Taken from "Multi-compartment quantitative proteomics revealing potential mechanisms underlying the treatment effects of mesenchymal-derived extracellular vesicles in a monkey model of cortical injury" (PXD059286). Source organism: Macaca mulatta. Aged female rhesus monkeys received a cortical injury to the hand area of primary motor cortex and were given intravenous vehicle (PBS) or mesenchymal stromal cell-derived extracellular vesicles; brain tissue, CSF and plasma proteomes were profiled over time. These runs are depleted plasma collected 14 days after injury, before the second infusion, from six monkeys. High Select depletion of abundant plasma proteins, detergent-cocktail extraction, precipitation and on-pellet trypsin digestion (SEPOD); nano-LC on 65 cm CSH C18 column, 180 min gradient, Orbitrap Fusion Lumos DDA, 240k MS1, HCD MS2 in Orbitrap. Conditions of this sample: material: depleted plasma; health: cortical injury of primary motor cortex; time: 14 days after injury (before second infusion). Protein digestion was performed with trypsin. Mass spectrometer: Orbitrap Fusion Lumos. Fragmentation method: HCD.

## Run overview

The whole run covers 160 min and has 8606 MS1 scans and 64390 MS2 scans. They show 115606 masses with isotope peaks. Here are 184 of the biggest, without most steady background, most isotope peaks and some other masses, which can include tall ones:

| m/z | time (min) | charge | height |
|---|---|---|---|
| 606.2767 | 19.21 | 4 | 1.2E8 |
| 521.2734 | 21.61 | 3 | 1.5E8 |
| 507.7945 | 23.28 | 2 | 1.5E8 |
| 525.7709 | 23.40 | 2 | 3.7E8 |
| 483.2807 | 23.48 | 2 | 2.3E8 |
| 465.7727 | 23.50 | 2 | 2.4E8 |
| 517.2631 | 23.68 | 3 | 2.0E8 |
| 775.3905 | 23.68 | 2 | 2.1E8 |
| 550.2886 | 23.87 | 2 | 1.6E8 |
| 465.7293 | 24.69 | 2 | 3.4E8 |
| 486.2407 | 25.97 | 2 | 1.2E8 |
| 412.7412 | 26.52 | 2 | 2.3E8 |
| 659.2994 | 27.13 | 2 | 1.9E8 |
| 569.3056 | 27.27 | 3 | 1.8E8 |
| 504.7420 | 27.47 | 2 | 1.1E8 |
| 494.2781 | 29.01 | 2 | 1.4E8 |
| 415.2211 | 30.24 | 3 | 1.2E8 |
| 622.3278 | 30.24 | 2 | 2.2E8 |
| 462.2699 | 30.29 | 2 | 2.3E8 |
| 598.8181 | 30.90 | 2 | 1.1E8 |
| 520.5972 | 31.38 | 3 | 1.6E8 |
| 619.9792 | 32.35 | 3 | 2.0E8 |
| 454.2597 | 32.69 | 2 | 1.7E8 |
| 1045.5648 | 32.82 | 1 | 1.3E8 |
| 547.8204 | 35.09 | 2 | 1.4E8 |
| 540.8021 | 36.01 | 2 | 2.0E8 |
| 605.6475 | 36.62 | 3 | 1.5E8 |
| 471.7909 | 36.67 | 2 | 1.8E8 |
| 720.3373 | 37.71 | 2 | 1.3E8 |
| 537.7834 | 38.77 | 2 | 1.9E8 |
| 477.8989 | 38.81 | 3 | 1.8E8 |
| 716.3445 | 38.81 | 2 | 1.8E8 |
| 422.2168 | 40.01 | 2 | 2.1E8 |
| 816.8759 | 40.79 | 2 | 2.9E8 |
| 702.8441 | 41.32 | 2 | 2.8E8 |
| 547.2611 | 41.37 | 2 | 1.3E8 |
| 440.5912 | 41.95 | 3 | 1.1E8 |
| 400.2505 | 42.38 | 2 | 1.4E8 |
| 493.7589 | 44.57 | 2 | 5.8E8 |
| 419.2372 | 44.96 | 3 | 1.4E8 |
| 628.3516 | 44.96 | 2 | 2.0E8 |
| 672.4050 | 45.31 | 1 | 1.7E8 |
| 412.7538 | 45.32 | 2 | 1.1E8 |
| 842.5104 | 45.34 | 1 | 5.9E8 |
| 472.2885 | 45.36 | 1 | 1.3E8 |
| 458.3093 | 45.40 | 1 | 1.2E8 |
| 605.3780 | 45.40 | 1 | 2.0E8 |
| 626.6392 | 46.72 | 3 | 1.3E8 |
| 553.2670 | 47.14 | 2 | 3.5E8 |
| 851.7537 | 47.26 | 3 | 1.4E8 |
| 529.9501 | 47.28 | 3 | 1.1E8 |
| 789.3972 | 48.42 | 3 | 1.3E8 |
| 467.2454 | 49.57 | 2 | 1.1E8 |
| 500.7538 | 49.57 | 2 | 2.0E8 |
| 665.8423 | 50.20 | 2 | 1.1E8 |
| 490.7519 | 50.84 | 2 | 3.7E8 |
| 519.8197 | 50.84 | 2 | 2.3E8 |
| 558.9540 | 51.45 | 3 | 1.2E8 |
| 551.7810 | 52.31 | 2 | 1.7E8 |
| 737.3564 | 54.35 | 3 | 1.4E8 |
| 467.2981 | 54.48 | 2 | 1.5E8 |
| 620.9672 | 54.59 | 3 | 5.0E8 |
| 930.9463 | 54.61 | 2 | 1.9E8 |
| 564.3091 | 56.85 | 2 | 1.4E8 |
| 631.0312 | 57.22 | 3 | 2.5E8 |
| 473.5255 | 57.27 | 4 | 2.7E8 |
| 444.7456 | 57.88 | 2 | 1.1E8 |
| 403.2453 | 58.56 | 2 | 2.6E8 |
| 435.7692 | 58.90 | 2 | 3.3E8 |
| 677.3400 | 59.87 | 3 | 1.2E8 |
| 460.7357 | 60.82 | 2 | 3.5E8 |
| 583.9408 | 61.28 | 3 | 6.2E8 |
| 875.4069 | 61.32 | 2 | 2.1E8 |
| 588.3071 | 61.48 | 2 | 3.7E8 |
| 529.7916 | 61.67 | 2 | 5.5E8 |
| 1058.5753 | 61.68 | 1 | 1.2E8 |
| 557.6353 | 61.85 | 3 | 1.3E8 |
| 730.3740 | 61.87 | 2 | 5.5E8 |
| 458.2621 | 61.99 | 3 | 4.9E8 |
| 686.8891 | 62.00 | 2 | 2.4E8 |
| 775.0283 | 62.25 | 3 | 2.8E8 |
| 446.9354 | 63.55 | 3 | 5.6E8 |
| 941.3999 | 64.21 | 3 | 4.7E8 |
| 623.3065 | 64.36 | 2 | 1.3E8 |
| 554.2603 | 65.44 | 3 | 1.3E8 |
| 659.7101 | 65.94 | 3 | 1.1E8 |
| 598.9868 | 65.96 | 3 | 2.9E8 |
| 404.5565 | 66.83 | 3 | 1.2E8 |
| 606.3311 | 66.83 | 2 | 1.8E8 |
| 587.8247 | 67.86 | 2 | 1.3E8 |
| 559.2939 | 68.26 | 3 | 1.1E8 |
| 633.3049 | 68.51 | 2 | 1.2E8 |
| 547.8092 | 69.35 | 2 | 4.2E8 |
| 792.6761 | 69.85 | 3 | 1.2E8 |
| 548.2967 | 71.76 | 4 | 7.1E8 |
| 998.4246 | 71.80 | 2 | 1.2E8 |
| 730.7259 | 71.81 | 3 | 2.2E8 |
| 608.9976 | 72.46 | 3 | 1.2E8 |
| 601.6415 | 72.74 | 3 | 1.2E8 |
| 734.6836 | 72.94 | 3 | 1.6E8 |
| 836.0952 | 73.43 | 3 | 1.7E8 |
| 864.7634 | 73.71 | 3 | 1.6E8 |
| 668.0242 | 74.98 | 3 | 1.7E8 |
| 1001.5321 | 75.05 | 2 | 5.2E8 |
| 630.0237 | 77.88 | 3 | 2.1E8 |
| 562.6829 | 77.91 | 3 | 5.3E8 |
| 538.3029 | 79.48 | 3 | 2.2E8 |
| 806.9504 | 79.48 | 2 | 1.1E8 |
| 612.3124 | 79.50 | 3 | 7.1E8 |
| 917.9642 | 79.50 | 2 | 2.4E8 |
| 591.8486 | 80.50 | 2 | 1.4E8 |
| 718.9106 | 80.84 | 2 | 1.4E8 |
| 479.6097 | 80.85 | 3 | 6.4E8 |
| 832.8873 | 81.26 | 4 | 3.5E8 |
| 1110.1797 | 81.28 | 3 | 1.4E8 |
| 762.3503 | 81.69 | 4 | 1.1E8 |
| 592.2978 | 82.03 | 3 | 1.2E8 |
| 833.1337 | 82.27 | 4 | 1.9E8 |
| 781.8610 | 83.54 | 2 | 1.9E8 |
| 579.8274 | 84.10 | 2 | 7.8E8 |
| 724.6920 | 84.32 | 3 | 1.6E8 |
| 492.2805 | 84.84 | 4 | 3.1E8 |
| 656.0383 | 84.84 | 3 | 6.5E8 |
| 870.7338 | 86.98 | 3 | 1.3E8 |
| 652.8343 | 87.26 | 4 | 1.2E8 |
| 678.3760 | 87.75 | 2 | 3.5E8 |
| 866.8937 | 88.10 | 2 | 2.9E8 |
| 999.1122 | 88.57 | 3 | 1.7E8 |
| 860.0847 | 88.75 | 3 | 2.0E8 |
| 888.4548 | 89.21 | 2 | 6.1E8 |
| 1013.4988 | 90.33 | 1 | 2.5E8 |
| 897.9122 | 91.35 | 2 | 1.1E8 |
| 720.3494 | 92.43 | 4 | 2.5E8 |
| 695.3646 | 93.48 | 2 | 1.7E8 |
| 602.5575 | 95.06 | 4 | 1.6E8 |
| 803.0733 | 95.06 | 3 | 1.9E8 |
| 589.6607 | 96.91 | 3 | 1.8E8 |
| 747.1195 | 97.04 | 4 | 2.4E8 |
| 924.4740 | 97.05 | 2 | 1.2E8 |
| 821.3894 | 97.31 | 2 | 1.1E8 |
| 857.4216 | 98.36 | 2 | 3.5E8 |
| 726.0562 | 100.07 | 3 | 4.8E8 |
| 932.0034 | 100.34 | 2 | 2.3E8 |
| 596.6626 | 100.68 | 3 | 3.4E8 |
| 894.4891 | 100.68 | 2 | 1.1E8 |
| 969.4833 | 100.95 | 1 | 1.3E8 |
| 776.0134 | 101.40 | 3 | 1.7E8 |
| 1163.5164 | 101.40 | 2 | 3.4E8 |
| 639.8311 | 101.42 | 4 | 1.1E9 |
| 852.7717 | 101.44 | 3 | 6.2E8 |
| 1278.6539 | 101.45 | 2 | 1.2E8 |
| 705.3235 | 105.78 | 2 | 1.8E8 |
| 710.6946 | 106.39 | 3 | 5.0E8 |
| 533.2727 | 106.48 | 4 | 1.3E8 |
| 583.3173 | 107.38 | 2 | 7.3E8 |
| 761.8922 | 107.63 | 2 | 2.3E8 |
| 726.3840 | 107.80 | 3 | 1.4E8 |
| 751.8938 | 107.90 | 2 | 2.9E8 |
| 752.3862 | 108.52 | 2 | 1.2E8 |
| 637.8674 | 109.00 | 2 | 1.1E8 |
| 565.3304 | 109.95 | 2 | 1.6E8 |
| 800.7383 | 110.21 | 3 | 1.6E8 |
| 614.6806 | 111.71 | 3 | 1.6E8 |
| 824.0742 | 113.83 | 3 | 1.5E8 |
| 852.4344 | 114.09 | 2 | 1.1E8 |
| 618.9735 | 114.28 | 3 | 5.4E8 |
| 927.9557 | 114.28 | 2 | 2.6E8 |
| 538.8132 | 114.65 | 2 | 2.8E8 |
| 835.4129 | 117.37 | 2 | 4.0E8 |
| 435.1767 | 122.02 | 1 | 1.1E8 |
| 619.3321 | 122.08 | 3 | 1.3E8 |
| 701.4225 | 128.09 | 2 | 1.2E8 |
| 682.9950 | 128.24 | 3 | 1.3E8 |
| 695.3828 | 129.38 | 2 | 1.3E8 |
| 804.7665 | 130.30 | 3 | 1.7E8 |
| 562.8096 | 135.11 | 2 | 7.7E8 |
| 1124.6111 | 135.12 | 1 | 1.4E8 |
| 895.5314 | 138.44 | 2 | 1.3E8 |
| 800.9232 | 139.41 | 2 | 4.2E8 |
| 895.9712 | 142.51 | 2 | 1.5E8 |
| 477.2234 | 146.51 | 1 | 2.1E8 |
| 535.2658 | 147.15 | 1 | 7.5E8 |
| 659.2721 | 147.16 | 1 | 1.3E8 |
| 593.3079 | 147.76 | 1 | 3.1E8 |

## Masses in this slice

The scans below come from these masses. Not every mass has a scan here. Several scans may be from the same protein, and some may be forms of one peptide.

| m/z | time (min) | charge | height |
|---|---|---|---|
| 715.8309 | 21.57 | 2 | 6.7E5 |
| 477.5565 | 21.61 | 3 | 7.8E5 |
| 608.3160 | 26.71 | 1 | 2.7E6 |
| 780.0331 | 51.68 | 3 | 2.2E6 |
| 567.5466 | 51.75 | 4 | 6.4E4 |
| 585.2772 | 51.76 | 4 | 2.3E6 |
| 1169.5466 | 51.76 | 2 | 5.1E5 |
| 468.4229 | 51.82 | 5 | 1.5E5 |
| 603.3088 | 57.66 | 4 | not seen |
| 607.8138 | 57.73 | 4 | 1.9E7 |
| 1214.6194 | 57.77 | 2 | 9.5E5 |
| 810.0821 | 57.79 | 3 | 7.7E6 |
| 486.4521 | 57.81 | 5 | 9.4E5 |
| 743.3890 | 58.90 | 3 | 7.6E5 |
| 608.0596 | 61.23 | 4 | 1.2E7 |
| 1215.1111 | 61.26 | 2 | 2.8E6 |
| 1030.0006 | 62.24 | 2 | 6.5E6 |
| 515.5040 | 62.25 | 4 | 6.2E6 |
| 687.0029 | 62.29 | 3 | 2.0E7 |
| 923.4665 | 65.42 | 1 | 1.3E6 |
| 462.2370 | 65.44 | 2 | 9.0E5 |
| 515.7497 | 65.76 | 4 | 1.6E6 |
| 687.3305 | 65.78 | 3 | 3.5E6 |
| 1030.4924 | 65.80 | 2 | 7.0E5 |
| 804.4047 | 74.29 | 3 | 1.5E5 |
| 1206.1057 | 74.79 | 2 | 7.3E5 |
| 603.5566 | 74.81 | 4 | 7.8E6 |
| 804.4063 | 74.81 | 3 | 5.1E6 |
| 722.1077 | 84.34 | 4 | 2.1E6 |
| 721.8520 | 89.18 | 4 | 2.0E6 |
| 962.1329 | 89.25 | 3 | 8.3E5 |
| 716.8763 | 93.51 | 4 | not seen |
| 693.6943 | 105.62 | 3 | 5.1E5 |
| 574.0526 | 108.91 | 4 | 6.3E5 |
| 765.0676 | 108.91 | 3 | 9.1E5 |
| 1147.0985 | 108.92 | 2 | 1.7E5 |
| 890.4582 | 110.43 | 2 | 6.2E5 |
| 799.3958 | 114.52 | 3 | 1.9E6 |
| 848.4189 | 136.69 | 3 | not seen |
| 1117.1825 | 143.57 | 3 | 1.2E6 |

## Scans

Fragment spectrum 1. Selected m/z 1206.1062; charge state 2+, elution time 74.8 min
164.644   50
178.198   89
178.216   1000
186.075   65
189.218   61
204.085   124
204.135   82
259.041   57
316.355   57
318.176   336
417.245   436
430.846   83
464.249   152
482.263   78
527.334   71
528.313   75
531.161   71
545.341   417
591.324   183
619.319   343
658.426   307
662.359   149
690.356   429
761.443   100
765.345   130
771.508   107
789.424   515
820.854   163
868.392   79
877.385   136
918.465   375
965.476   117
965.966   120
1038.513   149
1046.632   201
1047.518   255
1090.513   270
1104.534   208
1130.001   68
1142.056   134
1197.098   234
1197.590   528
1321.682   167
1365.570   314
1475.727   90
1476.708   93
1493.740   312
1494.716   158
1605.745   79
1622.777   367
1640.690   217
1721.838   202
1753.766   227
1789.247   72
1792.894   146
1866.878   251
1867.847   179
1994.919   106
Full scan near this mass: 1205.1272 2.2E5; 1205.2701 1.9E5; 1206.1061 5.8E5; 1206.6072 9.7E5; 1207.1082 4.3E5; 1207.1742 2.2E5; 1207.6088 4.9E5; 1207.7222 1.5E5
Assignments:
- y2, 204.135
- y3, 318.176
- y4, 417.245
- y5, 545.341
- y6, 658.426
- y7, 771.508
- y9, 1046.632
- y11, 1321.682
- y13, 1493.740
- y14, 1622.777
- y15, 1721.838
- y16, 1792.894
- y17++, 965.476
- b4, 482.263
- b5, 619.319
- b6, 690.356
- b7, 789.424
- b8, 918.465
- b10, 1090.513
- b12, 1365.570
- b14, 1640.690
- b14++, 820.854
- b15, 1753.766
- b15++, 877.385
- b16, 1866.878
- b18++, 1047.518
- b19++, 1104.534
- y5-NH3, 528.313
- y13-H2O, 1475.727
- y13-NH3, 1476.708
- y14-NH3, 1605.745
- b4-H2O, 464.249
- b15-H2O++, 868.392
- b18-H2O++, 1038.513
- a5, 591.324
- a6, 662.359
- precursor-H2O++, 1197.098
- precursor-NH3++, 1197.590
Proposed sequence: (pyro)-QLKEHAVEGDC(cam)DFQLLKVNGK, 0.99
Source protein: Alpha-2-HS-glycoprotein (AHSG, F6WRS6)

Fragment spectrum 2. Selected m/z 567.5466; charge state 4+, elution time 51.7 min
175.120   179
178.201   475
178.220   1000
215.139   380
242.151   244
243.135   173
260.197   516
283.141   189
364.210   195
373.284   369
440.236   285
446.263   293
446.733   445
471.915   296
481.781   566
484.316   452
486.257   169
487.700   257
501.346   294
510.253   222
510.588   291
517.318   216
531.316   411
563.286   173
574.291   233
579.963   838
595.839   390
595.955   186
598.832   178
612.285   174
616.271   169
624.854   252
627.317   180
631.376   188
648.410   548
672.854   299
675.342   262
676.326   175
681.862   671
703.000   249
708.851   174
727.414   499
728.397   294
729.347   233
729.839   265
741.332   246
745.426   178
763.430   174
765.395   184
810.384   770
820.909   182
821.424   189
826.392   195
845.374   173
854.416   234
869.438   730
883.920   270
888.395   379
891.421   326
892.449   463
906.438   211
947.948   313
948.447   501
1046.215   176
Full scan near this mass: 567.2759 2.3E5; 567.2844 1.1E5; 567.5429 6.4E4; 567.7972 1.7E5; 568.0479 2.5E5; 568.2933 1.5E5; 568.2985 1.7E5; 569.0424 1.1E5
Assignments:
- y2, 260.197
- y3, 373.284
- y4, 501.346
- y5, 648.410
- y6, 745.426
- b7++, 446.263
- b8++, 481.781
- b9++, 531.316
- b10++, 595.839
- b12++, 681.862
- b14++, 810.384
- b15++, 883.920
- b16++, 947.948
- y4-NH3, 484.316
- y6-H2O, 727.414
- y6-NH3, 728.397
- y6-H2O++, 364.210
- b12-H2O++, 672.854
- precursor-NH3++++, 563.286
- b16++ 13C, 948.447
Proposed sequence: VRQLKEHAVEGDC(cam)D(-h2o)FQLLK, 0.65; else VRQLKEHAVEGD(-h2o)C(cam)DFQLLK, 0.25
The site of the modification is ambiguous.
Source protein: Alpha-2-HS-glycoprotein (AHSG, F6WRS6)

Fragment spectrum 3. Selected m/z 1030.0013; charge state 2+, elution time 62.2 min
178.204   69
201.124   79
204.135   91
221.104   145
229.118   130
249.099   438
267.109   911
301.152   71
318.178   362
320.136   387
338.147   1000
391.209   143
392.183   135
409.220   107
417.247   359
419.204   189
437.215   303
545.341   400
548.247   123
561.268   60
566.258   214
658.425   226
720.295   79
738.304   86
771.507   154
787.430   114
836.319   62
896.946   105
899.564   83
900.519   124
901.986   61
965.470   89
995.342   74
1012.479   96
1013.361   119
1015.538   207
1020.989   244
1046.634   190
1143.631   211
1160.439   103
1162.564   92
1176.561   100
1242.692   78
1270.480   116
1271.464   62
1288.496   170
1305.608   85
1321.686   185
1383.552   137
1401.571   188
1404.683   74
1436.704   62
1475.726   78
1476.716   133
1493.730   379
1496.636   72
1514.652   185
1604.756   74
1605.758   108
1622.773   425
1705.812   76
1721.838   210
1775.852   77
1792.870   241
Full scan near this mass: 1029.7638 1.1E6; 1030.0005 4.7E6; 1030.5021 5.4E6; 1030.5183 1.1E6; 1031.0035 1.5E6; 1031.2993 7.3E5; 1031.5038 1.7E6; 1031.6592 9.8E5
Compared with scan 1, the neutral mass is about 352.21 Da lighter. The peaks in common include that scan's y7, y9, y11, y13, y14, y15, y16 and y17++. Shifted by that mass: scan 1's b5 to 267.109 (b2 here), b6 to 338.147 (b3 here), b7 to 437.215 (b4 here), b8 to 566.258 (b5 here), b10 to 738.304 (b7 here).
Assignments:
- y2, 204.135
- y3, 318.178
- y4, 417.247
- y5, 545.341
- y6, 658.425
- y7, 771.507
- y8, 899.564
- y9, 1046.634
- y11, 1321.686
- y12, 1436.704
- y13, 1493.730
- y14, 1622.773
- y15, 1721.838
- y16, 1792.870
- y16++, 896.946
- y17++, 965.470
- b2, 267.109
- b3, 338.147
- b4, 437.215
- b5, 566.258
- b7, 738.304
- b9, 1013.361
- b10, 1160.439
- b11, 1288.496
- b12, 1401.571
- b13, 1514.652
- y3-NH3, 301.152
- y10-H2O, 1143.631
- y13-H2O, 1475.726
- y13-NH3, 1476.716
- y14-H2O, 1604.756
- y14-NH3, 1605.758
- y16-NH3, 1775.852
- b2-H2O, 249.099
- b3-H2O, 320.136
- b4-H2O, 419.204
- b5-H2O, 548.247
- b7-H2O, 720.295
- b9-H2O, 995.342
- b11-H2O, 1270.480
- b11-NH3, 1271.464
- b12-H2O, 1383.552
- b13-H2O, 1496.636
- a4, 409.220
- precursor-H2O++, 1020.989
- internal VE-CO, 201.124
- internal VE, 229.118
Proposed sequence: EHAVEGDC(cam)DFQLLKVNGK, 0.99
Source protein: Alpha-2-HS-glycoprotein (AHSG, F6WRS6)

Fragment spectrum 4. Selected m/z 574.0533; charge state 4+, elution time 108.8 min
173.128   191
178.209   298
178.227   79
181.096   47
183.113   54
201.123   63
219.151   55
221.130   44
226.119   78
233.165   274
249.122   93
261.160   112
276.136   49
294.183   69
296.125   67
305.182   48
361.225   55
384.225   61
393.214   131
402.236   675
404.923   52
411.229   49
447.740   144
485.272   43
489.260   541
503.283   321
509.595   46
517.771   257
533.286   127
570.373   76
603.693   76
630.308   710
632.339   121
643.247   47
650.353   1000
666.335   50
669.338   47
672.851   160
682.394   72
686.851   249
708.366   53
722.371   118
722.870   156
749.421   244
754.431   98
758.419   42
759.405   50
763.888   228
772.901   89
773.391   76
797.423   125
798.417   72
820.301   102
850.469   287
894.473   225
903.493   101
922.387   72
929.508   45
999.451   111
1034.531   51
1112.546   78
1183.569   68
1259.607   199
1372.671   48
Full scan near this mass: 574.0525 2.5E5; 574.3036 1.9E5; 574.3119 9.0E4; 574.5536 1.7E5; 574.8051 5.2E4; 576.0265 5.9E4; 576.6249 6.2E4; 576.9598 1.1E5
Assignments:
- y3, 305.182
- y4, 402.236
- y5, 503.283
- y6, 650.353
- y7, 749.421
- y8, 850.469
- y13++, 632.339
- b2, 261.160
- b6, 754.431
- b11, 1259.607
- b11++, 630.308
- b12++, 686.851
- b13++, 722.371
- b14++, 772.901
- y2-NH3, 201.123
- y4-H2O, 384.225
- y5-H2O, 485.272
- y9-H2O, 903.493
- b14-H2O++, 763.888
- a2, 233.165
- internal FT-CO, 221.130
- internal FT, 249.122
- b13++ 13C, 722.870
Proposed sequence: LFKDIHFEGGDIATVFTPSAK, 0.99
Source protein: Coagulation factor XI (F11, F6PJ95)

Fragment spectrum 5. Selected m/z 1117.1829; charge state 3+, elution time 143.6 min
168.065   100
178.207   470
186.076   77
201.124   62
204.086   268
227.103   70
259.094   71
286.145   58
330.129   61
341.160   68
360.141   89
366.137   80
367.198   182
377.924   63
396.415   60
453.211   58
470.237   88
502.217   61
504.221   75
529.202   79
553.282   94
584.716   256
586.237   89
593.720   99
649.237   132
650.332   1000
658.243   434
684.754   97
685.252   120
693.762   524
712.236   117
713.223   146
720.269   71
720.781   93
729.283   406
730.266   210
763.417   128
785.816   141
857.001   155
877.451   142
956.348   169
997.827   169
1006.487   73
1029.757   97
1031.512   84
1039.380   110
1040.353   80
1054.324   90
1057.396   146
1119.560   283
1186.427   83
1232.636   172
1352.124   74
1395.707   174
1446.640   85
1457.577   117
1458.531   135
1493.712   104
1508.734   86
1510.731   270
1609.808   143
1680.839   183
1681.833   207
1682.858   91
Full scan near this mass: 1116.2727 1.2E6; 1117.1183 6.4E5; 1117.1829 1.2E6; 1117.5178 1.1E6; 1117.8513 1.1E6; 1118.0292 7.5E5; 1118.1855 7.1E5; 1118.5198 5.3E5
Assignments:
- y3, 367.198
- y4, 553.282
- y5, 650.332
- y6, 763.417
- y7, 877.451
- y9, 1119.560
- y10, 1232.636
- y11, 1395.707
- y12, 1510.731
- y13, 1609.808
- y14, 1680.839
- b8, 956.348
- b9, 1057.396
- b10, 1186.427
- y12-NH3, 1493.712
- b6-H2O, 712.236
- b6-NH3, 713.223
- b9-H2O, 1039.380
- b9-NH3, 1040.353
- internal EEA, 330.129
- internal PWG, 341.160
- internal ETE, 360.141
- internal INQN, 470.237
- internal PWGY, 504.221
- internal PETEE, 586.237
- y14 13C, 1681.833
Proposed sequence: QPNC(cam)DDPETEEAALVAVDYINQNLPWGYK, 0.99
Source protein: Alpha-2-HS-glycoprotein (AHSG, F6WRS6)

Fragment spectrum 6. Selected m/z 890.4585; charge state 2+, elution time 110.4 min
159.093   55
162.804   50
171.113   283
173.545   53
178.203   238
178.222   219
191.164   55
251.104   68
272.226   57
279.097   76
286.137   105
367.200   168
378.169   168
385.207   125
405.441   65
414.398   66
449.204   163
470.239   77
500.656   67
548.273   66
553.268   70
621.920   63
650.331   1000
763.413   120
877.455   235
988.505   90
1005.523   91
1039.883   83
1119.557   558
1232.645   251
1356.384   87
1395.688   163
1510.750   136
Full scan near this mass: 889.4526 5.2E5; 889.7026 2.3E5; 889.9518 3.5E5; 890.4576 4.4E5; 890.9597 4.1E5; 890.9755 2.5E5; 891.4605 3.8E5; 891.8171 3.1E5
Compared with scan 5, this peptide measures about 1569.62 Da lighter. The peaks in common include scan 5's y4, y5, y6, y7, y9, y10, y11 and y12.
Assignments:
- y3, 367.200
- y4, 553.268
- y5, 650.331
- y6, 763.413
- y7, 877.455
- y8, 1005.523
- y9, 1119.557
- y10, 1232.645
- y11, 1395.688
- y12, 1510.750
- b2, 171.113
- b4, 385.207
- b5, 548.273
- y8-NH3, 988.505
- internal DY-CO, 251.104
- internal DY, 279.097
- internal VDY, 378.169
- internal AVDY, 449.204
- imm(W), 159.093
Proposed sequence: VAVDYINQNLPWGYK, 0.99
Source protein: Alpha-2-HS-glycoprotein (AHSG, F6WRS6)

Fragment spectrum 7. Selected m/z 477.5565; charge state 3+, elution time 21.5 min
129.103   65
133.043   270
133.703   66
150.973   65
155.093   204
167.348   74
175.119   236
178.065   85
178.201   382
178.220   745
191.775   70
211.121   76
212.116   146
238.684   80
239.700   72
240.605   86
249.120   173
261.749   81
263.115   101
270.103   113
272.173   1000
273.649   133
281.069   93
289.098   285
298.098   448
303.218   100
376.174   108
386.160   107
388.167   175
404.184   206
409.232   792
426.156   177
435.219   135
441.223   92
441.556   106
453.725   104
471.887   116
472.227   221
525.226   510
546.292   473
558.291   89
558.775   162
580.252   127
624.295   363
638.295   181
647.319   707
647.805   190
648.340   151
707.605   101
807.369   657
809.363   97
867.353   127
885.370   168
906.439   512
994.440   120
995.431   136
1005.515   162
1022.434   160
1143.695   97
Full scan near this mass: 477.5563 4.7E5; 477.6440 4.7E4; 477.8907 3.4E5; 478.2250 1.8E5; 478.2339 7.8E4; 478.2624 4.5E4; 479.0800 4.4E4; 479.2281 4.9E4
Assignments:
- y1, 175.119
- y2, 272.173
- y3, 409.232
- y4, 546.292
- y4++, 273.649
- y6, 807.369
- y6++, 404.184
- y7, 906.439
- y7++, 453.725
- y8, 1005.515
- b2, 298.098
- b3, 426.156
- b4, 525.226
- b4++, 263.115
- b5, 624.295
- b7, 885.370
- b8, 1022.434
- b9++, 580.252
- y9-NH3++, 558.775
- y10-H2O++, 638.295
- a2, 270.103
- a8, 994.440
- precursor-NH3+++, 471.887
- internal C(cam)Q, 289.098
- internal THH, 376.174
- internal C(cam)QV, 388.167
- imm(C(cam)), 133.043
Proposed sequence: HC(cam)QVVC(cam)THHPR, 0.99
Source protein: Coagulation factor XI (F11, F6PJ95)

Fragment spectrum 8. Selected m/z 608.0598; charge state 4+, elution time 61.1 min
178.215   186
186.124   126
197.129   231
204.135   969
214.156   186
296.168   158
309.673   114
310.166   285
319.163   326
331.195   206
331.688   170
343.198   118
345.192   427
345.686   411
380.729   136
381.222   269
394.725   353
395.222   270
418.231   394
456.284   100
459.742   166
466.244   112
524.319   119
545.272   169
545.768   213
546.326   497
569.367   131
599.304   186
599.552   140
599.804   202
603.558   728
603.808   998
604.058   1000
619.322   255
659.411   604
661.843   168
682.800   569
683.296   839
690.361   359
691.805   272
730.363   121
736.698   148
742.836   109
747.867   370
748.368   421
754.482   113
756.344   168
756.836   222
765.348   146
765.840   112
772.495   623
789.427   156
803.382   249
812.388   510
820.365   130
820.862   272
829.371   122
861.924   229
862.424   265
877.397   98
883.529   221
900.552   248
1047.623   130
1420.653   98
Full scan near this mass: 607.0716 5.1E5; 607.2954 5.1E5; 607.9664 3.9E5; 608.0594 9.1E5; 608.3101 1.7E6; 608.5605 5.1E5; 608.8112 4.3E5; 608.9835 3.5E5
Assignments:
- y2, 204.135
- y3, 319.163
- y4, 418.231
- y5, 546.326
- y6, 659.411
- y7, 772.495
- y8, 900.552
- y9, 1047.623
- y9++, 524.319
- y11++, 661.843
- y13++, 747.867
- y14++, 812.388
- y15++, 861.924
- b12++, 691.805
- b13++, 765.348
- b14++, 829.371
- y2-H2O, 186.124
- y8-NH3, 883.529
- y14-H2O++, 803.382
- b5-NH3, 619.322
- b5-H2O++, 309.673
- b5-NH3++, 310.166
- b6-NH3, 690.361
- b6-H2O++, 345.192
- b6-NH3++, 345.686
- b7-NH3, 789.427
- b7-H2O++, 394.725
- b7-NH3++, 395.222
- b8-NH3++, 459.742
- b10-H2O++, 545.272
- b10-NH3++, 545.768
- b12-H2O++, 682.800
- b12-NH3++, 683.296
- b13-H2O++, 756.344
- b14-H2O++, 820.365
- b14-NH3++, 820.862
- b15-NH3++, 877.397
- a2, 214.156
- precursor-H2O++++, 603.558
- precursor-NH3++++, 603.808
- internal KVN(deam), 343.198
- internal LKVN(deam), 456.284
- internal KEHA, 466.244
- precursor-NH3++++ 13C, 604.058
- y13++ 13C, 748.368
- y15++ 13C, 862.424
Proposed sequence: QLKEHAVEGDC(cam)DFQLLKVN(deam)GK, 0.99
Source protein: Alpha-2-HS-glycoprotein (AHSG, F6WRS6)

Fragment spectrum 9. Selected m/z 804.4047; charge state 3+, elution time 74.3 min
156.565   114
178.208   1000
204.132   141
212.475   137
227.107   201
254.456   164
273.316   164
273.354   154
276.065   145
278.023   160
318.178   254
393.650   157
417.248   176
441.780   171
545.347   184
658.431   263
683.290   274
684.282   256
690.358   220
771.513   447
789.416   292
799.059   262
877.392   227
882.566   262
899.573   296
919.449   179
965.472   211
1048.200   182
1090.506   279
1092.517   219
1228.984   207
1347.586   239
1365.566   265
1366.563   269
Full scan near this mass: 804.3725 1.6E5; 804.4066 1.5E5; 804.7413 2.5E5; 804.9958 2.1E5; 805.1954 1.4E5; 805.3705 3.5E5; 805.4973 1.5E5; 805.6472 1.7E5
Same neutral mass as scan 1, at another charge and at about the same time. Recurring here: that scan's b15++, y2, y3, y4, y5, y6, y7 and y17++.
Assignments:
- y2, 204.132
- y3, 318.178
- y4, 417.248
- y5, 545.347
- y6, 658.431
- y7, 771.513
- y8, 899.573
- y17++, 965.472
- b6, 690.358
- b7, 789.416
- b10, 1090.506
- b12, 1365.566
- b12++, 683.290
- b15++, 877.392
- y8-NH3++, 441.780
- b12-H2O, 1347.586
- internal DC(cam), 276.065
- b12 13C, 1366.563
Proposed sequence: (pyro)-QLKEHAVEGDC(cam)DFQLLKVNGK, 0.99
Source protein: Alpha-2-HS-glycoprotein (AHSG, F6WRS6)

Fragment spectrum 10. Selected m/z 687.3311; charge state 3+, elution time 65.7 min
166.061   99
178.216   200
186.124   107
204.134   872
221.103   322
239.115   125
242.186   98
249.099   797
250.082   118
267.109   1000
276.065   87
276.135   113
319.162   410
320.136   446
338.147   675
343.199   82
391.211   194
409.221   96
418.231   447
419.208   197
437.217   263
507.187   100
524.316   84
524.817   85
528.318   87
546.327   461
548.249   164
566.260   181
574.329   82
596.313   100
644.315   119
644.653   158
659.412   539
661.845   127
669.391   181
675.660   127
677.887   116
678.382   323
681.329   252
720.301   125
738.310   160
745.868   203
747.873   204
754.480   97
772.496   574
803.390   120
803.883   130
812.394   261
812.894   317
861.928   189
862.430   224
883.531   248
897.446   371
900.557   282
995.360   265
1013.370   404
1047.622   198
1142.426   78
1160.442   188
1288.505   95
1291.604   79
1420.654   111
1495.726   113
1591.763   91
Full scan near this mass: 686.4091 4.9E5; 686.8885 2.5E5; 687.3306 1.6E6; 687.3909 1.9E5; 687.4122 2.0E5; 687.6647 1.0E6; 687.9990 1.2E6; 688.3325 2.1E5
Against scan 3, this peptide measures about 0.98 Da heavier. The peaks in common include that scan's b3, b4, b5, b7, b9, b10, b11 and y2. Moved by the same mass: scan 3's y3 to 319.162, y4 to 418.231, y5 to 546.327, y6 to 659.412, y7 to 772.496.
Assignments:
- y2, 204.134
- y3, 319.162
- y4, 418.231
- y5, 546.327
- y6, 659.412
- y7, 772.496
- y8, 900.557
- y9, 1047.622
- y9++, 524.316
- y11++, 661.845
- y13++, 747.873
- y14++, 812.394
- y15++, 861.928
- y16++, 897.446
- y17+++, 644.315
- b2, 267.109
- b3, 338.147
- b4, 437.217
- b5, 566.260
- b7, 738.310
- b9, 1013.370
- b9++, 507.187
- b10, 1160.442
- b11, 1288.505
- y2-H2O, 186.124
- y8-NH3, 883.531
- y14-H2O++, 803.390
- y14-NH3++, 803.883
- b2-H2O, 249.099
- b3-H2O, 320.136
- b4-H2O, 419.208
- b5-H2O, 548.249
- b7-H2O, 720.301
- b9-H2O, 995.360
- b10-H2O, 1142.426
- a2, 239.115
- a4, 409.221
- precursor-H2O+++, 681.329
- internal LK, 242.186
- internal DC(cam), 276.065
- internal FQ, 276.135
- internal KVN(deam), 343.199
- y9++ 13C, 524.817
- y17+++ 13C, 644.653
- y14++ 13C, 812.894
- y15++ 13C, 862.430
Proposed sequence: EHAVEGDC(cam)DFQLLKVN(deam)GK, 0.99
Source protein: Alpha-2-HS-glycoprotein (AHSG, F6WRS6)

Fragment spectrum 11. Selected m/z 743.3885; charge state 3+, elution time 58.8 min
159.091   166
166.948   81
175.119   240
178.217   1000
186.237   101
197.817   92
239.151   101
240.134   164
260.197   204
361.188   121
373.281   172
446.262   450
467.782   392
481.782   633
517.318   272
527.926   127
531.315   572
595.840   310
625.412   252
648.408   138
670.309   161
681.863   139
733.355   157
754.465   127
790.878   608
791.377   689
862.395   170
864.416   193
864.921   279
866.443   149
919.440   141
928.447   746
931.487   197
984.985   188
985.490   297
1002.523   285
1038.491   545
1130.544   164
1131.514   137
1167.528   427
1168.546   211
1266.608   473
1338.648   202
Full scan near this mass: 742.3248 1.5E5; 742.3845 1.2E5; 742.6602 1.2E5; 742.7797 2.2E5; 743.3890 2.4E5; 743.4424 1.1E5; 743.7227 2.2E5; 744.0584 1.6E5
Assignments:
- y2, 260.197
- y3, 373.281
- y5, 648.408
- y7, 866.443
- y9, 1038.491
- y10, 1167.528
- y11, 1266.608
- b5, 625.412
- b6, 754.465
- b7++, 446.262
- b8++, 481.782
- b9++, 531.315
- b10++, 595.840
- b12++, 681.863
- b13++, 733.355
- b14++, 790.878
- b15++, 864.416
- b16++, 928.447
- b17++, 984.985
- b2-NH3, 239.151
- b16-H2O++, 919.440
- b14++ 13C, 791.377
- b15++ 13C, 864.921
- b17++ 13C, 985.490
Proposed sequence: VRQLKEHAVEGDCDFQLLK, 0.99
Source protein: Alpha-2-HS-glycoprotein (AHSG, F6WRS6)

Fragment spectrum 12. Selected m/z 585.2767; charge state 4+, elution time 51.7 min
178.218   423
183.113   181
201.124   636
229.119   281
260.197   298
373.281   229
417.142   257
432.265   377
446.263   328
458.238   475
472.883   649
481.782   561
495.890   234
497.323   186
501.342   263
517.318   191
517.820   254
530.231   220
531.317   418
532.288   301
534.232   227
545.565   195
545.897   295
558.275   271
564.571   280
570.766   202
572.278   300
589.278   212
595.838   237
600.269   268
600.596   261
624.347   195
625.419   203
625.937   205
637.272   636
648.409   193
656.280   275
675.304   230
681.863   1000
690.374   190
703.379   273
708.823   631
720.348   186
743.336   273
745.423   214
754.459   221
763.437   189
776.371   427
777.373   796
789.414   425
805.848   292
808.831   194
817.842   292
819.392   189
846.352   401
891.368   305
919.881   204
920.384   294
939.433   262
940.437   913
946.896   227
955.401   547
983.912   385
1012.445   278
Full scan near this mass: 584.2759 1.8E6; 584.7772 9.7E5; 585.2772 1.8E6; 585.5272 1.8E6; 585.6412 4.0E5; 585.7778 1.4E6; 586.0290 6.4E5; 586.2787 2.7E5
Compared with scan 11, the neutral mass is about 109.93 Da heavier. Recurring here: scan 11's b6, b7++, b8++, b9++, b10++, y2, y3 and y5.
Assignments:
- y2, 260.197
- y3, 373.281
- y4, 501.342
- y5, 648.409
- y6, 763.437
- b4, 497.323
- b5, 625.419
- b6, 754.459
- b7++, 446.263
- b8++, 481.782
- b9++, 531.317
- b10++, 595.838
- b11++, 624.347
- y6-H2O, 745.423
Proposed sequence: VRQLKEHAVEGDC(cam)DFQLLK plus an iron(III) ion in place of three protons (+52.911 Da), site not determined, 0.90
Source protein: Alpha-2-HS-glycoprotein (AHSG, F6WRS6)

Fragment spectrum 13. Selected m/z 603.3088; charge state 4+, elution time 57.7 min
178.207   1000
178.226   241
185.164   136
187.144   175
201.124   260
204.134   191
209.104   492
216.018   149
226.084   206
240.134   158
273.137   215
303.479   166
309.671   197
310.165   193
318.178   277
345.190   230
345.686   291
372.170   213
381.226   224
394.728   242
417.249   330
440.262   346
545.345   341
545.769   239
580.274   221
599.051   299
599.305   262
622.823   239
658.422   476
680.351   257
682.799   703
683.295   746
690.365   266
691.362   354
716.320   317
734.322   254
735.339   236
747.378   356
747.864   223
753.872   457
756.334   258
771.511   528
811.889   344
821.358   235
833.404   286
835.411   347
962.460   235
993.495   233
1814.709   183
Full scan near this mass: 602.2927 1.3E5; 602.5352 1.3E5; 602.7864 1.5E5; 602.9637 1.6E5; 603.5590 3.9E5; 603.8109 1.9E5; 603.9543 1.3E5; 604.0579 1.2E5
Relative to scan 9, this peptide measures about 0.99 Da lighter. Shared peaks include scan 9's y2, y3, y4, y5, y6 and y7. Shifted by that mass, divided by the ion's charge: that scan's b12++ to 682.799.
Assignments:
- y2, 204.134
- y3, 318.178
- y4, 417.249
- y5, 545.345
- y6, 658.422
- y7, 771.511
- y13++, 747.378
- y14++, 811.889
- b5++, 309.671
- b6++, 345.190
- b7++, 394.728
- b12++, 682.799
- b13++, 756.334
- precursor-NH3++++, 599.051
- precursor-NH3++++ 13C, 599.305
- b12++ 13C, 683.295
Proposed sequence: QLKE(-h2o)HAVEGDC(cam)DFQLLKVNGK, 0.85
Source protein: Alpha-2-HS-glycoprotein (AHSG, F6WRS6)

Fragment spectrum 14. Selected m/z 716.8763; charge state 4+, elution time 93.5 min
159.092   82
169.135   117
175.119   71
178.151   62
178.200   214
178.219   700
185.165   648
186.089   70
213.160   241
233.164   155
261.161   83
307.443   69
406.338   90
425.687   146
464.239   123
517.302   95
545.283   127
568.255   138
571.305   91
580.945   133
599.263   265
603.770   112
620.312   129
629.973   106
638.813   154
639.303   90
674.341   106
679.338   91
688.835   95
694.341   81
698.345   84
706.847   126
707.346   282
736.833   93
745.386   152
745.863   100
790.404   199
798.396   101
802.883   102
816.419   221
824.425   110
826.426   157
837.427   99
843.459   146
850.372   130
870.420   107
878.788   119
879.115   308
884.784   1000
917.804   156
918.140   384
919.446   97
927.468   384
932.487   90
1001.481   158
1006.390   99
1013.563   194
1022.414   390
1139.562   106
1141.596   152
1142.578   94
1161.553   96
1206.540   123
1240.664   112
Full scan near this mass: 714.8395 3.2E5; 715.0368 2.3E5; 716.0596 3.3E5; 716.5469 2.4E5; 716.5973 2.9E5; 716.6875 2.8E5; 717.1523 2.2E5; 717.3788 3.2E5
Assignments:
- y1, 175.119
- y7, 790.404
- y8, 927.468
- y8++, 464.239
- y10, 1141.596
- y10++, 571.305
- y11, 1240.664
- y14++, 826.426
- y24+++, 884.784
- y25+++, 917.804
- b2, 213.160
- a2, 185.165
- internal EWPW, 599.263
- imm(W), 159.092
- y25+++ 13C, 918.140
Proposed sequence: IVGGTASVRGEWPWQVTLHTTSPTQR, 0.90
Source protein: Coagulation factor XI (F11, F6PJ95)

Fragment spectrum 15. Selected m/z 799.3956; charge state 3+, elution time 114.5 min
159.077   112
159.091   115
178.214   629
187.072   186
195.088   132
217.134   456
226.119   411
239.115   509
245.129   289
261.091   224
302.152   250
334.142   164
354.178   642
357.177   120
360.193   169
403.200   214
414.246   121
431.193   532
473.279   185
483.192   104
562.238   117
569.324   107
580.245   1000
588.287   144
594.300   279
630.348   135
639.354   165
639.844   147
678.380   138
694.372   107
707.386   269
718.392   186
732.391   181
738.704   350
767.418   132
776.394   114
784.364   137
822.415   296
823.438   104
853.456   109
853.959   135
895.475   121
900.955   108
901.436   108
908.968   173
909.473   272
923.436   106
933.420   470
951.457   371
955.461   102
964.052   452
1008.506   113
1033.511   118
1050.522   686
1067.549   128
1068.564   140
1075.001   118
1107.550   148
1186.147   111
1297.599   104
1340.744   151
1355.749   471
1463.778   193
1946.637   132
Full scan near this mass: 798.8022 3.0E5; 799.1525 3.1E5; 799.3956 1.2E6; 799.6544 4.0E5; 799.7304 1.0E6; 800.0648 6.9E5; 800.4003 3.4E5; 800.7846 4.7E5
Assignments:
- y4, 483.192
- y5, 580.245
- y8, 933.420
- b2, 239.115
- b5, 594.300
- b6, 707.386
- b7, 822.415
- b8, 951.457
- b9, 1050.522
- b11++, 639.354
- b12, 1463.778
- b12++, 732.391
- b15++, 908.968
- y2-H2O, 261.091
- y5-H2O, 562.238
- b7-NH3++, 403.200
- b9-NH3, 1033.511
- b11-H2O++, 630.348
- internal PFG, 302.152
- internal FGE, 334.142
- internal PQQ, 354.178
- internal QID, 357.177
- internal PFGE, 431.193
- imm(W), 159.091
- b15++ 13C, 909.473
Proposed sequence: HTLNQIDEVKVWPQQPFGEM, 0.99
Source protein: Alpha-2-HS-glycoprotein (AHSG, F6WRS6)

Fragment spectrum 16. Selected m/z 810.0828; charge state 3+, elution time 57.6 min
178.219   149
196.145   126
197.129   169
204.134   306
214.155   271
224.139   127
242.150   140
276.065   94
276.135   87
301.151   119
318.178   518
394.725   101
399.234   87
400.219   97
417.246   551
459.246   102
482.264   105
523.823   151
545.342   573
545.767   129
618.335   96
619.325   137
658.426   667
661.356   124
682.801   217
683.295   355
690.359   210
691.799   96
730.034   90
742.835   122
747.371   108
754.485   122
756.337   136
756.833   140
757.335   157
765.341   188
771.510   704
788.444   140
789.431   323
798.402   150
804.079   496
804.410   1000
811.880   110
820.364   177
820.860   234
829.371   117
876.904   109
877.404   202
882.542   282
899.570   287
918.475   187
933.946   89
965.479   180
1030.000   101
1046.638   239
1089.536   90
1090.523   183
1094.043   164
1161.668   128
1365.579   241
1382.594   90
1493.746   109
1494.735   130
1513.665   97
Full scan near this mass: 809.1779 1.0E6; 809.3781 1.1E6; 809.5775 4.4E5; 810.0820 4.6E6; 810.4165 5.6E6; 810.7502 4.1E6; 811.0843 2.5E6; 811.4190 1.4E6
Relative to scan 8, this peptide measures about 0.98 Da lighter. The peaks in common include scan 8's b12++, b13++, b14++ and y2. Moved by the same mass: scan 8's y3 to 318.178, y4 to 417.246, y5 to 545.342, y6 to 658.426, y7 to 771.510.
Assignments:
- y2, 204.134
- y3, 318.178
- y4, 417.246
- y5, 545.342
- y6, 658.426
- y7, 771.510
- y8, 899.570
- y9, 1046.638
- y9++, 523.823
- y10, 1161.668
- y11++, 661.356
- y13, 1493.746
- y13++, 747.371
- y17++, 965.479
- y18++, 1030.000
- y19++, 1094.043
- b2, 242.150
- b12, 1382.594
- b12++, 691.799
- b13++, 765.341
- b14++, 829.371
- y3-NH3, 301.151
- y4-H2O, 399.234
- y4-NH3, 400.219
- y7-NH3, 754.485
- y8-NH3, 882.542
- b2-H2O, 224.139
- b4-NH3, 482.264
- b5-H2O, 618.335
- b5-NH3, 619.325
- b6-NH3, 690.359
- b7-H2O, 788.444
- b7-NH3, 789.431
- b7-H2O++, 394.725
- b8-NH3, 918.475
- b8-H2O++, 459.246
- b10-H2O, 1089.536
- b10-NH3, 1090.523
- b10-NH3++, 545.767
- b12-NH3, 1365.579
- b12-H2O++, 682.801
- b12-NH3++, 683.295
- b13-H2O++, 756.337
- b13-NH3++, 756.833
- b14-H2O++, 820.364
- b14-NH3++, 820.860
- b15-H2O++, 876.904
- b15-NH3++, 877.404
- b16-NH3++, 933.946
- a2, 214.155
- precursor-H2O+++, 804.079
- precursor-NH3+++, 804.410
- internal DC(cam), 276.065
- internal FQ, 276.135
- b13-NH3++ 13C, 757.335
Proposed sequence: QLKEHAVEGDC(cam)DFQLLKVNGK, 0.99
Source protein: Alpha-2-HS-glycoprotein (AHSG, F6WRS6)

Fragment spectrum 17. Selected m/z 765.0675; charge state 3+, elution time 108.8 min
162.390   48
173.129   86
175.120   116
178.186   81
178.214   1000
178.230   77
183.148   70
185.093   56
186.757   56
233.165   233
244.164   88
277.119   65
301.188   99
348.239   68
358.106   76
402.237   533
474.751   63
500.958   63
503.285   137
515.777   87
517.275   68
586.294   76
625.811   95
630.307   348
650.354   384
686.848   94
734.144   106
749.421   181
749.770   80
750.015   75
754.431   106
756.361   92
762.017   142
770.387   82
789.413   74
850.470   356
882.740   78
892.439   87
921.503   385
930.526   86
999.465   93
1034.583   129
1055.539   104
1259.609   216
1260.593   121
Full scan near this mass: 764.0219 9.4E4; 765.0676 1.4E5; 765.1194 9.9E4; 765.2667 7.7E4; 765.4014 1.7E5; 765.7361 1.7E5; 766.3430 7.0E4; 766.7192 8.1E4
Same neutral mass as scan 4, in a different charge state and at about the same time. Recurring here: that scan's b11, b11++, b12++, y4, y5, y6, y7 and y8.
Assignments:
- y4, 402.237
- y5, 503.285
- y6, 650.354
- y7, 749.421
- y8, 850.470
- y9, 921.503
- y10, 1034.583
- y15++, 770.387
- b6, 754.431
- b8++, 515.777
- b11, 1259.609
- b11++, 630.307
- b12++, 686.848
- a2, 233.165
- internal PS, 185.093
- internal FE, 277.119
Proposed sequence: LFKDIHFEGGDIATVFTPSAK, 0.90
Source protein: Coagulation factor XI (F11, F6PJ95)

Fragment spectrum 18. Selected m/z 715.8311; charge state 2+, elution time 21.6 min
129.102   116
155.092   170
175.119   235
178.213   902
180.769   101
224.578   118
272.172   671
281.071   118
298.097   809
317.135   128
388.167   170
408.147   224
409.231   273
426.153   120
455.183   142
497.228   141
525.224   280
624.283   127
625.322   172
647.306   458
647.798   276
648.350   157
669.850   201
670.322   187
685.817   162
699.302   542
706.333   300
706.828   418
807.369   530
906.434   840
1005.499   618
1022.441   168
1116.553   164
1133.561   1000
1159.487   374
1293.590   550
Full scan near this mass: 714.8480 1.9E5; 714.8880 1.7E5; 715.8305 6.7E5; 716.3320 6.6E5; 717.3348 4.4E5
The same neutral mass as scan 7, in a different charge state and at about the same time. Recurring here: scan 7's b5, b8, y1, y2, y3, y6, y7 and y8.
Assignments:
- y1, 175.119
- y2, 272.172
- y3, 409.231
- y6, 807.369
- y7, 906.434
- y8, 1005.499
- y9, 1133.561
- y10, 1293.590
- y10++, 647.306
- b2, 298.097
- b3, 426.153
- b4, 525.224
- b5, 624.283
- b8, 1022.441
- b9, 1159.487
- y9-NH3, 1116.553
- b3-H2O, 408.147
- a4, 497.228
- precursor-H2O++, 706.828
- internal C(cam)QV, 388.167
Proposed sequence: HC(cam)QVVC(cam)THHPR, 0.99
Source protein: Coagulation factor XI (F11, F6PJ95)

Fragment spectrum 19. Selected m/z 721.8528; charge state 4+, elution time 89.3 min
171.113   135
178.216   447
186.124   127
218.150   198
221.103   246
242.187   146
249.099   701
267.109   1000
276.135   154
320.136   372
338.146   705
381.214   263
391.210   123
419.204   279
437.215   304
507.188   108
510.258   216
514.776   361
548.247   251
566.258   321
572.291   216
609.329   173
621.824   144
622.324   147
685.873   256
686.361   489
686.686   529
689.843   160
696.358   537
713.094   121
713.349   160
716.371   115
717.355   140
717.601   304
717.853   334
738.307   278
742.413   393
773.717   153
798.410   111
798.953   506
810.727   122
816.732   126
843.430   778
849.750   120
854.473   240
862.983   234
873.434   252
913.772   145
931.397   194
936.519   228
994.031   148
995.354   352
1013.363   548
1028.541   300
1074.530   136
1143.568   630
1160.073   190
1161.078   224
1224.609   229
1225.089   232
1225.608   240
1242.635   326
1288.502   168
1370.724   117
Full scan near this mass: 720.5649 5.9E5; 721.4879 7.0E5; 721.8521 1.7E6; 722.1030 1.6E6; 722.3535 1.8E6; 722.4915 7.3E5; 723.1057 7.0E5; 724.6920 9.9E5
Relative to scan 10, the neutral mass is about 824.41 Da heavier. Shared peaks include scan 10's b2, b3, b4, b5, b7, b9, b9++ and b11. Shifted by that mass, divided by the ion's charge: scan 10's y2 to 1028.541 (y9 here), y3 to 1143.568 (y10 here), y4 to 1242.635 (y11 here), y5 to 1370.724 (y12 here), y9++ to 936.519 (y16++ here).
Assignments:
- y2, 218.150
- y3, 381.214
- y4, 510.258
- y5, 609.329
- y6, 696.358
- y7, 843.430
- y9, 1028.541
- y9++, 514.776
- y10, 1143.568
- y10++, 572.291
- y11, 1242.635
- y11++, 621.824
- y12, 1370.724
- y12++, 685.873
- y13++, 742.413
- y14++, 798.953
- y15++, 862.983
- y16++, 936.519
- y17++, 994.031
- y18+++, 716.371
- y20++, 1160.073
- y20+++, 773.717
- y21++, 1224.609
- y21+++, 816.732
- y22+++, 849.750
- y23+++, 873.434
- b2, 267.109
- b3, 338.146
- b4, 437.215
- b5, 566.258
- b7, 738.307
- b9, 1013.363
- b9++, 507.188
- b11, 1288.502
- y11-NH3, 1225.608
- y15-NH3++, 854.473
- b2-H2O, 249.099
- b3-H2O, 320.136
- b4-H2O, 419.204
- b9-H2O, 995.354
- precursor-H2O++++, 717.355
- precursor-NH3++++, 717.601
- internal AV, 171.113
- internal GK, 186.124
- internal LK, 242.187
- internal FQ, 276.135
- y11++ 13C, 622.324
- precursor-NH3++++ 13C, 717.853
Proposed sequence: EHAVEGDC(cam)DFQLLKVN(deam)GKFSVEYAK, 0.99
Source protein: Alpha-2-HS-glycoprotein (AHSG, F6WRS6)

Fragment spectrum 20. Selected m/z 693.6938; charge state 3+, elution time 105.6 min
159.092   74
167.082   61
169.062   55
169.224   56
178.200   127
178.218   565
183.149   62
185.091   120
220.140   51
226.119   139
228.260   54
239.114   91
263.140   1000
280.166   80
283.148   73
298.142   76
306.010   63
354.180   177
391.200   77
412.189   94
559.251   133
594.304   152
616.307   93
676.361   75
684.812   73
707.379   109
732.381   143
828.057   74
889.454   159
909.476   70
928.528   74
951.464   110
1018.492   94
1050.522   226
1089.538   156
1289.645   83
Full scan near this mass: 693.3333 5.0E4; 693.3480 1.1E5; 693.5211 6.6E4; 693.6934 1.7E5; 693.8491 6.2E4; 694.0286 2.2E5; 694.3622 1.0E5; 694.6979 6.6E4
Relative to scan 15, the neutral mass is about 317.11 Da lighter. Shared peaks include scan 15's b2, b5, b6, b8, b9 and b12++. Shifted by that mass: scan 15's y5 to 263.140 (y2 here), y8 to 616.307 (y5 here).
Assignments:
- y2, 263.140
- y3, 391.200
- y5, 616.307
- b2, 239.114
- b5, 594.304
- b6, 707.379
- b8, 951.464
- b9, 1050.522
- b12++, 732.381
- internal PQ, 226.119
- internal PQQ, 354.180
- imm(W), 159.092
Proposed sequence: HTLNQIDEVKVWPQQPF, 0.99
Source protein: Alpha-2-HS-glycoprotein (AHSG, F6WRS6)

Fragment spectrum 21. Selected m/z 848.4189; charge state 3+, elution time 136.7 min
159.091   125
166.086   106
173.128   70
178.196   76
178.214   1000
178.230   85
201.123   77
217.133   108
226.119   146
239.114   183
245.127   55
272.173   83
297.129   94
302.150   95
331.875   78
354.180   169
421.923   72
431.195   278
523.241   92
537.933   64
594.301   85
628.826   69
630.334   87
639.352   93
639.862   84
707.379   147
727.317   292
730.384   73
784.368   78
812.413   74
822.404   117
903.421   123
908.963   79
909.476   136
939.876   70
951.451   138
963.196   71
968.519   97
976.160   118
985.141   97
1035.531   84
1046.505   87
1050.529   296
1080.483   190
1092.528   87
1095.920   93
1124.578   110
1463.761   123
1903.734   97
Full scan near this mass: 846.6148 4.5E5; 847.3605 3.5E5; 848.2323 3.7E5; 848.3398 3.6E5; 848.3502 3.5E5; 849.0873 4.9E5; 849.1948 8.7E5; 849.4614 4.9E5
Against scan 15, the neutral mass is about 147.07 Da heavier. Shared peaks include that scan's b5, b6, b7, b8, b9, b11++, b12 and b15++. Moved by the same mass: that scan's y5 to 727.317 (y6 here), y8 to 1080.483 (y9 here).
Assignments:
- y1, 166.086
- y2, 297.129
- y6, 727.317
- y9, 1080.483
- b2, 239.114
- b5, 594.301
- b6, 707.379
- b7, 822.404
- b8, 951.451
- b9, 1050.529
- b11++, 639.352
- b12, 1463.761
- b15++, 908.963
- b11-H2O++, 630.334
- internal PFG, 302.150
- internal PQQ, 354.180
- internal PFGE, 431.195
- imm(W), 159.091
Proposed sequence: HTLNQIDEVKVWPQQPFGEMF, 0.99
Source protein: Alpha-2-HS-glycoprotein (AHSG, F6WRS6)

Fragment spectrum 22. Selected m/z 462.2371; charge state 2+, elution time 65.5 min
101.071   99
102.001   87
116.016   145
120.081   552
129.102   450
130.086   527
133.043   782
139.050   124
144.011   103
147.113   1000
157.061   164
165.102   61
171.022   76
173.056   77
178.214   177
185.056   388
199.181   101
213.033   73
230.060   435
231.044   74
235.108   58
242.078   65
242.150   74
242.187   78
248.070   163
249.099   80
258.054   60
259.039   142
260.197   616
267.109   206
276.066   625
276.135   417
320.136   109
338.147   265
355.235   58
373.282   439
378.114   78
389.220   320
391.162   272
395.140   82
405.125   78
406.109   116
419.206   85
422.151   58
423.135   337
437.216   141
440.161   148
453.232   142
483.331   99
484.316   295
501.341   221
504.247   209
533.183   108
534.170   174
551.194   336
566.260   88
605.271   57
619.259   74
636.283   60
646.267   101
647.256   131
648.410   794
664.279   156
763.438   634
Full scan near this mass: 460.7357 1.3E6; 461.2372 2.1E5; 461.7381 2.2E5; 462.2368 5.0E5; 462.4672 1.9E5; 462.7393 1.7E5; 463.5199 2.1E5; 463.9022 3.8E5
Relative to scan 11, the neutral mass is about 1304.68 Da lighter. Shared peaks include scan 11's y2, y3 and y5.
Assignments:
- y1, 147.113
- y2, 260.197
- y3, 373.282
- y4, 501.341
- y5, 648.410
- y6, 763.438
- b2, 276.066
- b3, 423.135
- b4, 551.194
- b5, 664.279
- y1-H2O, 129.102
- y1-NH3, 130.086
- y2-H2O, 242.187
- y4-H2O, 483.331
- y4-NH3, 484.316
- b2-H2O, 258.054
- b3-H2O, 405.125
- b4-H2O, 533.183
- b4-NH3, 534.170
- b5-H2O, 646.267
- b5-NH3, 647.256
- a1, 133.043
- a2, 248.070
- a3, 395.140
- a5, 636.283
- precursor-H2O++, 453.232
- internal QL, 242.150
- internal FQ, 276.135
- internal QLL, 355.235
- internal FQL, 389.220
- internal DFQ, 391.162
- internal DFQL, 504.247
- imm(Q), 101.071
- imm(F), 120.081
Proposed sequence: C(cam)DFQLLK, 0.99
Source protein: Alpha-2-HS-glycoprotein (AHSG, F6WRS6)

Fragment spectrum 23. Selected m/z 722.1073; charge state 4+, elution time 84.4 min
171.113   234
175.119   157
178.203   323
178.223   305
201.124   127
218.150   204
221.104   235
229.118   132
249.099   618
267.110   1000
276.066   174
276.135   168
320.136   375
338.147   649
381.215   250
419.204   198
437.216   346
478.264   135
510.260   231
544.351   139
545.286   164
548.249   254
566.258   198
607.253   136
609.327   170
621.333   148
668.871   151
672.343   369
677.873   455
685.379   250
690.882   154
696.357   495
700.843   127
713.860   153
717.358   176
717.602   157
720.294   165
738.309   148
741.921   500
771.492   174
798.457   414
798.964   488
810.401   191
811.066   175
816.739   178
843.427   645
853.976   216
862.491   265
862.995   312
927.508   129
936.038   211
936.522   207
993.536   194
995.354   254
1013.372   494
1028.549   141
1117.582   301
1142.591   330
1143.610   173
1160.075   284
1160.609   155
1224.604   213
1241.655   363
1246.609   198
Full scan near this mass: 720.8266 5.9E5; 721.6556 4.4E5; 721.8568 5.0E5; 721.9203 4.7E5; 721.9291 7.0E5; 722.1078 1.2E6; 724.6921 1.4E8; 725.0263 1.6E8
Assignments:
- y2, 218.150
- y3, 381.215
- y4, 510.260
- y5, 609.327
- y6, 696.357
- y7, 843.427
- y9, 1028.549
- y10, 1142.591
- y11, 1241.655
- y11++, 621.333
- y12++, 685.379
- y13++, 741.921
- y14++, 798.457
- y15++, 862.491
- y16++, 936.038
- y17++, 993.536
- b2, 267.110
- b3, 338.147
- b4, 437.216
- b5, 566.258
- b7, 738.309
- b9, 1013.372
- y2-NH3, 201.124
- y15-NH3++, 853.976
- y16-NH3++, 927.508
- b2-H2O, 249.099
- b3-H2O, 320.136
- b4-H2O, 419.204
- b7-H2O, 720.294
- b9-H2O, 995.354
- precursor-NH3++++, 717.358
- internal AV, 171.113
- internal VE, 229.118
- internal DC(cam), 276.066
- internal FQ, 276.135
- precursor-NH3++++ 13C, 717.602
- y14++ 13C, 798.964
- y15++ 13C, 862.995
Proposed sequence: EHAVEGDC(cam)DFQLLKVNGKFSVEYAK via the M+2 peak, 0.99
Source protein: Alpha-2-HS-glycoprotein (AHSG, F6WRS6)

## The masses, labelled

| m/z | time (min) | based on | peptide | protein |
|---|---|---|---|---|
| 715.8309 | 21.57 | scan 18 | HC(cam)QVVC(cam)THHPR | F11 |
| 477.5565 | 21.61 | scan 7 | HC(cam)QVVC(cam)THHPR | F11 |
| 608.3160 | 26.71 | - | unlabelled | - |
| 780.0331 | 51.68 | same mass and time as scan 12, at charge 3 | VRQLKEHAVEGDC(cam)DFQLLK with an iron(III) ion in place of three protons (+52.911 Da); the site is not settled | AHSG |
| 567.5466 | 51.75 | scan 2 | VRQLKEHAVEGDC(cam)D(-h2o)FQLLK (site uncertain) | AHSG |
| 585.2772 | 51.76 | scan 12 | VRQLKEHAVEGDC(cam)DFQLLK with an iron(III) ion in place of three protons (+52.911 Da) (unlocalised) | AHSG |
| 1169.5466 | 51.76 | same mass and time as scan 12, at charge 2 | VRQLKEHAVEGDC(cam)DFQLLK and an iron(III) ion in place of three protons (+52.911 Da), position not fixed by the fragments | AHSG |
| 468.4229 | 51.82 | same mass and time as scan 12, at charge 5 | VRQLKEHAVEGDC(cam)DFQLLK + an iron(III) ion in place of three protons (+52.911 Da) (site open) | AHSG |
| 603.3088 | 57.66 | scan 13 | QLKE(-h2o)HAVEGDC(cam)DFQLLKVNGK | AHSG |
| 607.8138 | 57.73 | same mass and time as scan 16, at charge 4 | QLKEHAVEGDC(cam)DFQLLKVNGK | AHSG |
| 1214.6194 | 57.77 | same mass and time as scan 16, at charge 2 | QLKEHAVEGDC(cam)DFQLLKVNGK | AHSG |
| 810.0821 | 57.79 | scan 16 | QLKEHAVEGDC(cam)DFQLLKVNGK | AHSG |
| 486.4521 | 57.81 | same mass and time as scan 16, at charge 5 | QLKEHAVEGDC(cam)DFQLLKVNGK | AHSG |
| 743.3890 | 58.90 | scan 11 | VRQLKEHAVEGDCDFQLLK | AHSG |
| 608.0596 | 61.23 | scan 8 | QLKEHAVEGDC(cam)DFQLLKVN(deam)GK | AHSG |
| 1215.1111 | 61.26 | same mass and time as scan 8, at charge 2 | QLKEHAVEGDC(cam)DFQLLKVN(deam)GK | AHSG |
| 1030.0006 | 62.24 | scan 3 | EHAVEGDC(cam)DFQLLKVNGK | AHSG |
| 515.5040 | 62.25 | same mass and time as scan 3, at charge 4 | EHAVEGDC(cam)DFQLLKVNGK | AHSG |
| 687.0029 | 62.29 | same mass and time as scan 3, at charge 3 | EHAVEGDC(cam)DFQLLKVNGK | AHSG |
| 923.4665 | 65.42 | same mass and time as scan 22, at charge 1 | C(cam)DFQLLK | AHSG |
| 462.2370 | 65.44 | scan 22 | C(cam)DFQLLK | AHSG |
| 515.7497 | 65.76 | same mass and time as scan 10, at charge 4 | EHAVEGDC(cam)DFQLLKVN(deam)GK | AHSG |
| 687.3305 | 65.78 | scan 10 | EHAVEGDC(cam)DFQLLKVN(deam)GK | AHSG |
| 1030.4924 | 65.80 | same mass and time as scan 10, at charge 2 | EHAVEGDC(cam)DFQLLKVN(deam)GK | AHSG |
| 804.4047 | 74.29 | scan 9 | (pyro)-QLKEHAVEGDC(cam)DFQLLKVNGK | AHSG |
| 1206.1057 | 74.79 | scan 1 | (pyro)-QLKEHAVEGDC(cam)DFQLLKVNGK | AHSG |
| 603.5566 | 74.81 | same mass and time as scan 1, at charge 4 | (pyro)-QLKEHAVEGDC(cam)DFQLLKVNGK | AHSG |
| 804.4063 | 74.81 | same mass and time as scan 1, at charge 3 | (pyro)-QLKEHAVEGDC(cam)DFQLLKVNGK | AHSG |
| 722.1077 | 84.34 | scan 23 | EHAVEGDC(cam)DFQLLKVNGKFSVEYAK via the M+2 peak | AHSG |
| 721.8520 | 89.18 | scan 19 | EHAVEGDC(cam)DFQLLKVN(deam)GKFSVEYAK | AHSG |
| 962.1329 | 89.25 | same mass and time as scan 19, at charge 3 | EHAVEGDC(cam)DFQLLKVN(deam)GKFSVEYAK | AHSG |
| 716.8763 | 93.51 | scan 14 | IVGGTASVRGEWPWQVTLHTTSPTQR | F11 |
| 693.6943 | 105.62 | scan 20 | HTLNQIDEVKVWPQQPF | AHSG |
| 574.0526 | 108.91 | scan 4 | LFKDIHFEGGDIATVFTPSAK | F11 |
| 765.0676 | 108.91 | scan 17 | LFKDIHFEGGDIATVFTPSAK | F11 |
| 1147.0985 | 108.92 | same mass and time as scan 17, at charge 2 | LFKDIHFEGGDIATVFTPSAK | F11 |
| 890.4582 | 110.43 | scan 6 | VAVDYINQNLPWGYK | AHSG |
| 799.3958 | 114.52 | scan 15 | HTLNQIDEVKVWPQQPFGEM | AHSG |
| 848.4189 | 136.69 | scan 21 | HTLNQIDEVKVWPQQPFGEMF | AHSG |
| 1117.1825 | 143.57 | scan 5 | QPNC(cam)DDPETEEAALVAVDYINQNLPWGYK | AHSG |

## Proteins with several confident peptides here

- Scans 1, 2, 3, 5, 6, 8, 9, 10, 11, 12, 13, 15, 16, 19, 20, 21, 22 and 23: 10 peptides of Alpha-2-HS-glycoprotein (AHSG, F6WRS6). These scans cover residues 29-78 and 91-120 of its 356 residues.
- Scans 4, 7, 14, 17 and 18: 3 peptides of Coagulation factor XI (F11, F6PJ95). These scans cover residues 24-55 and 388-413 of its 625 residues.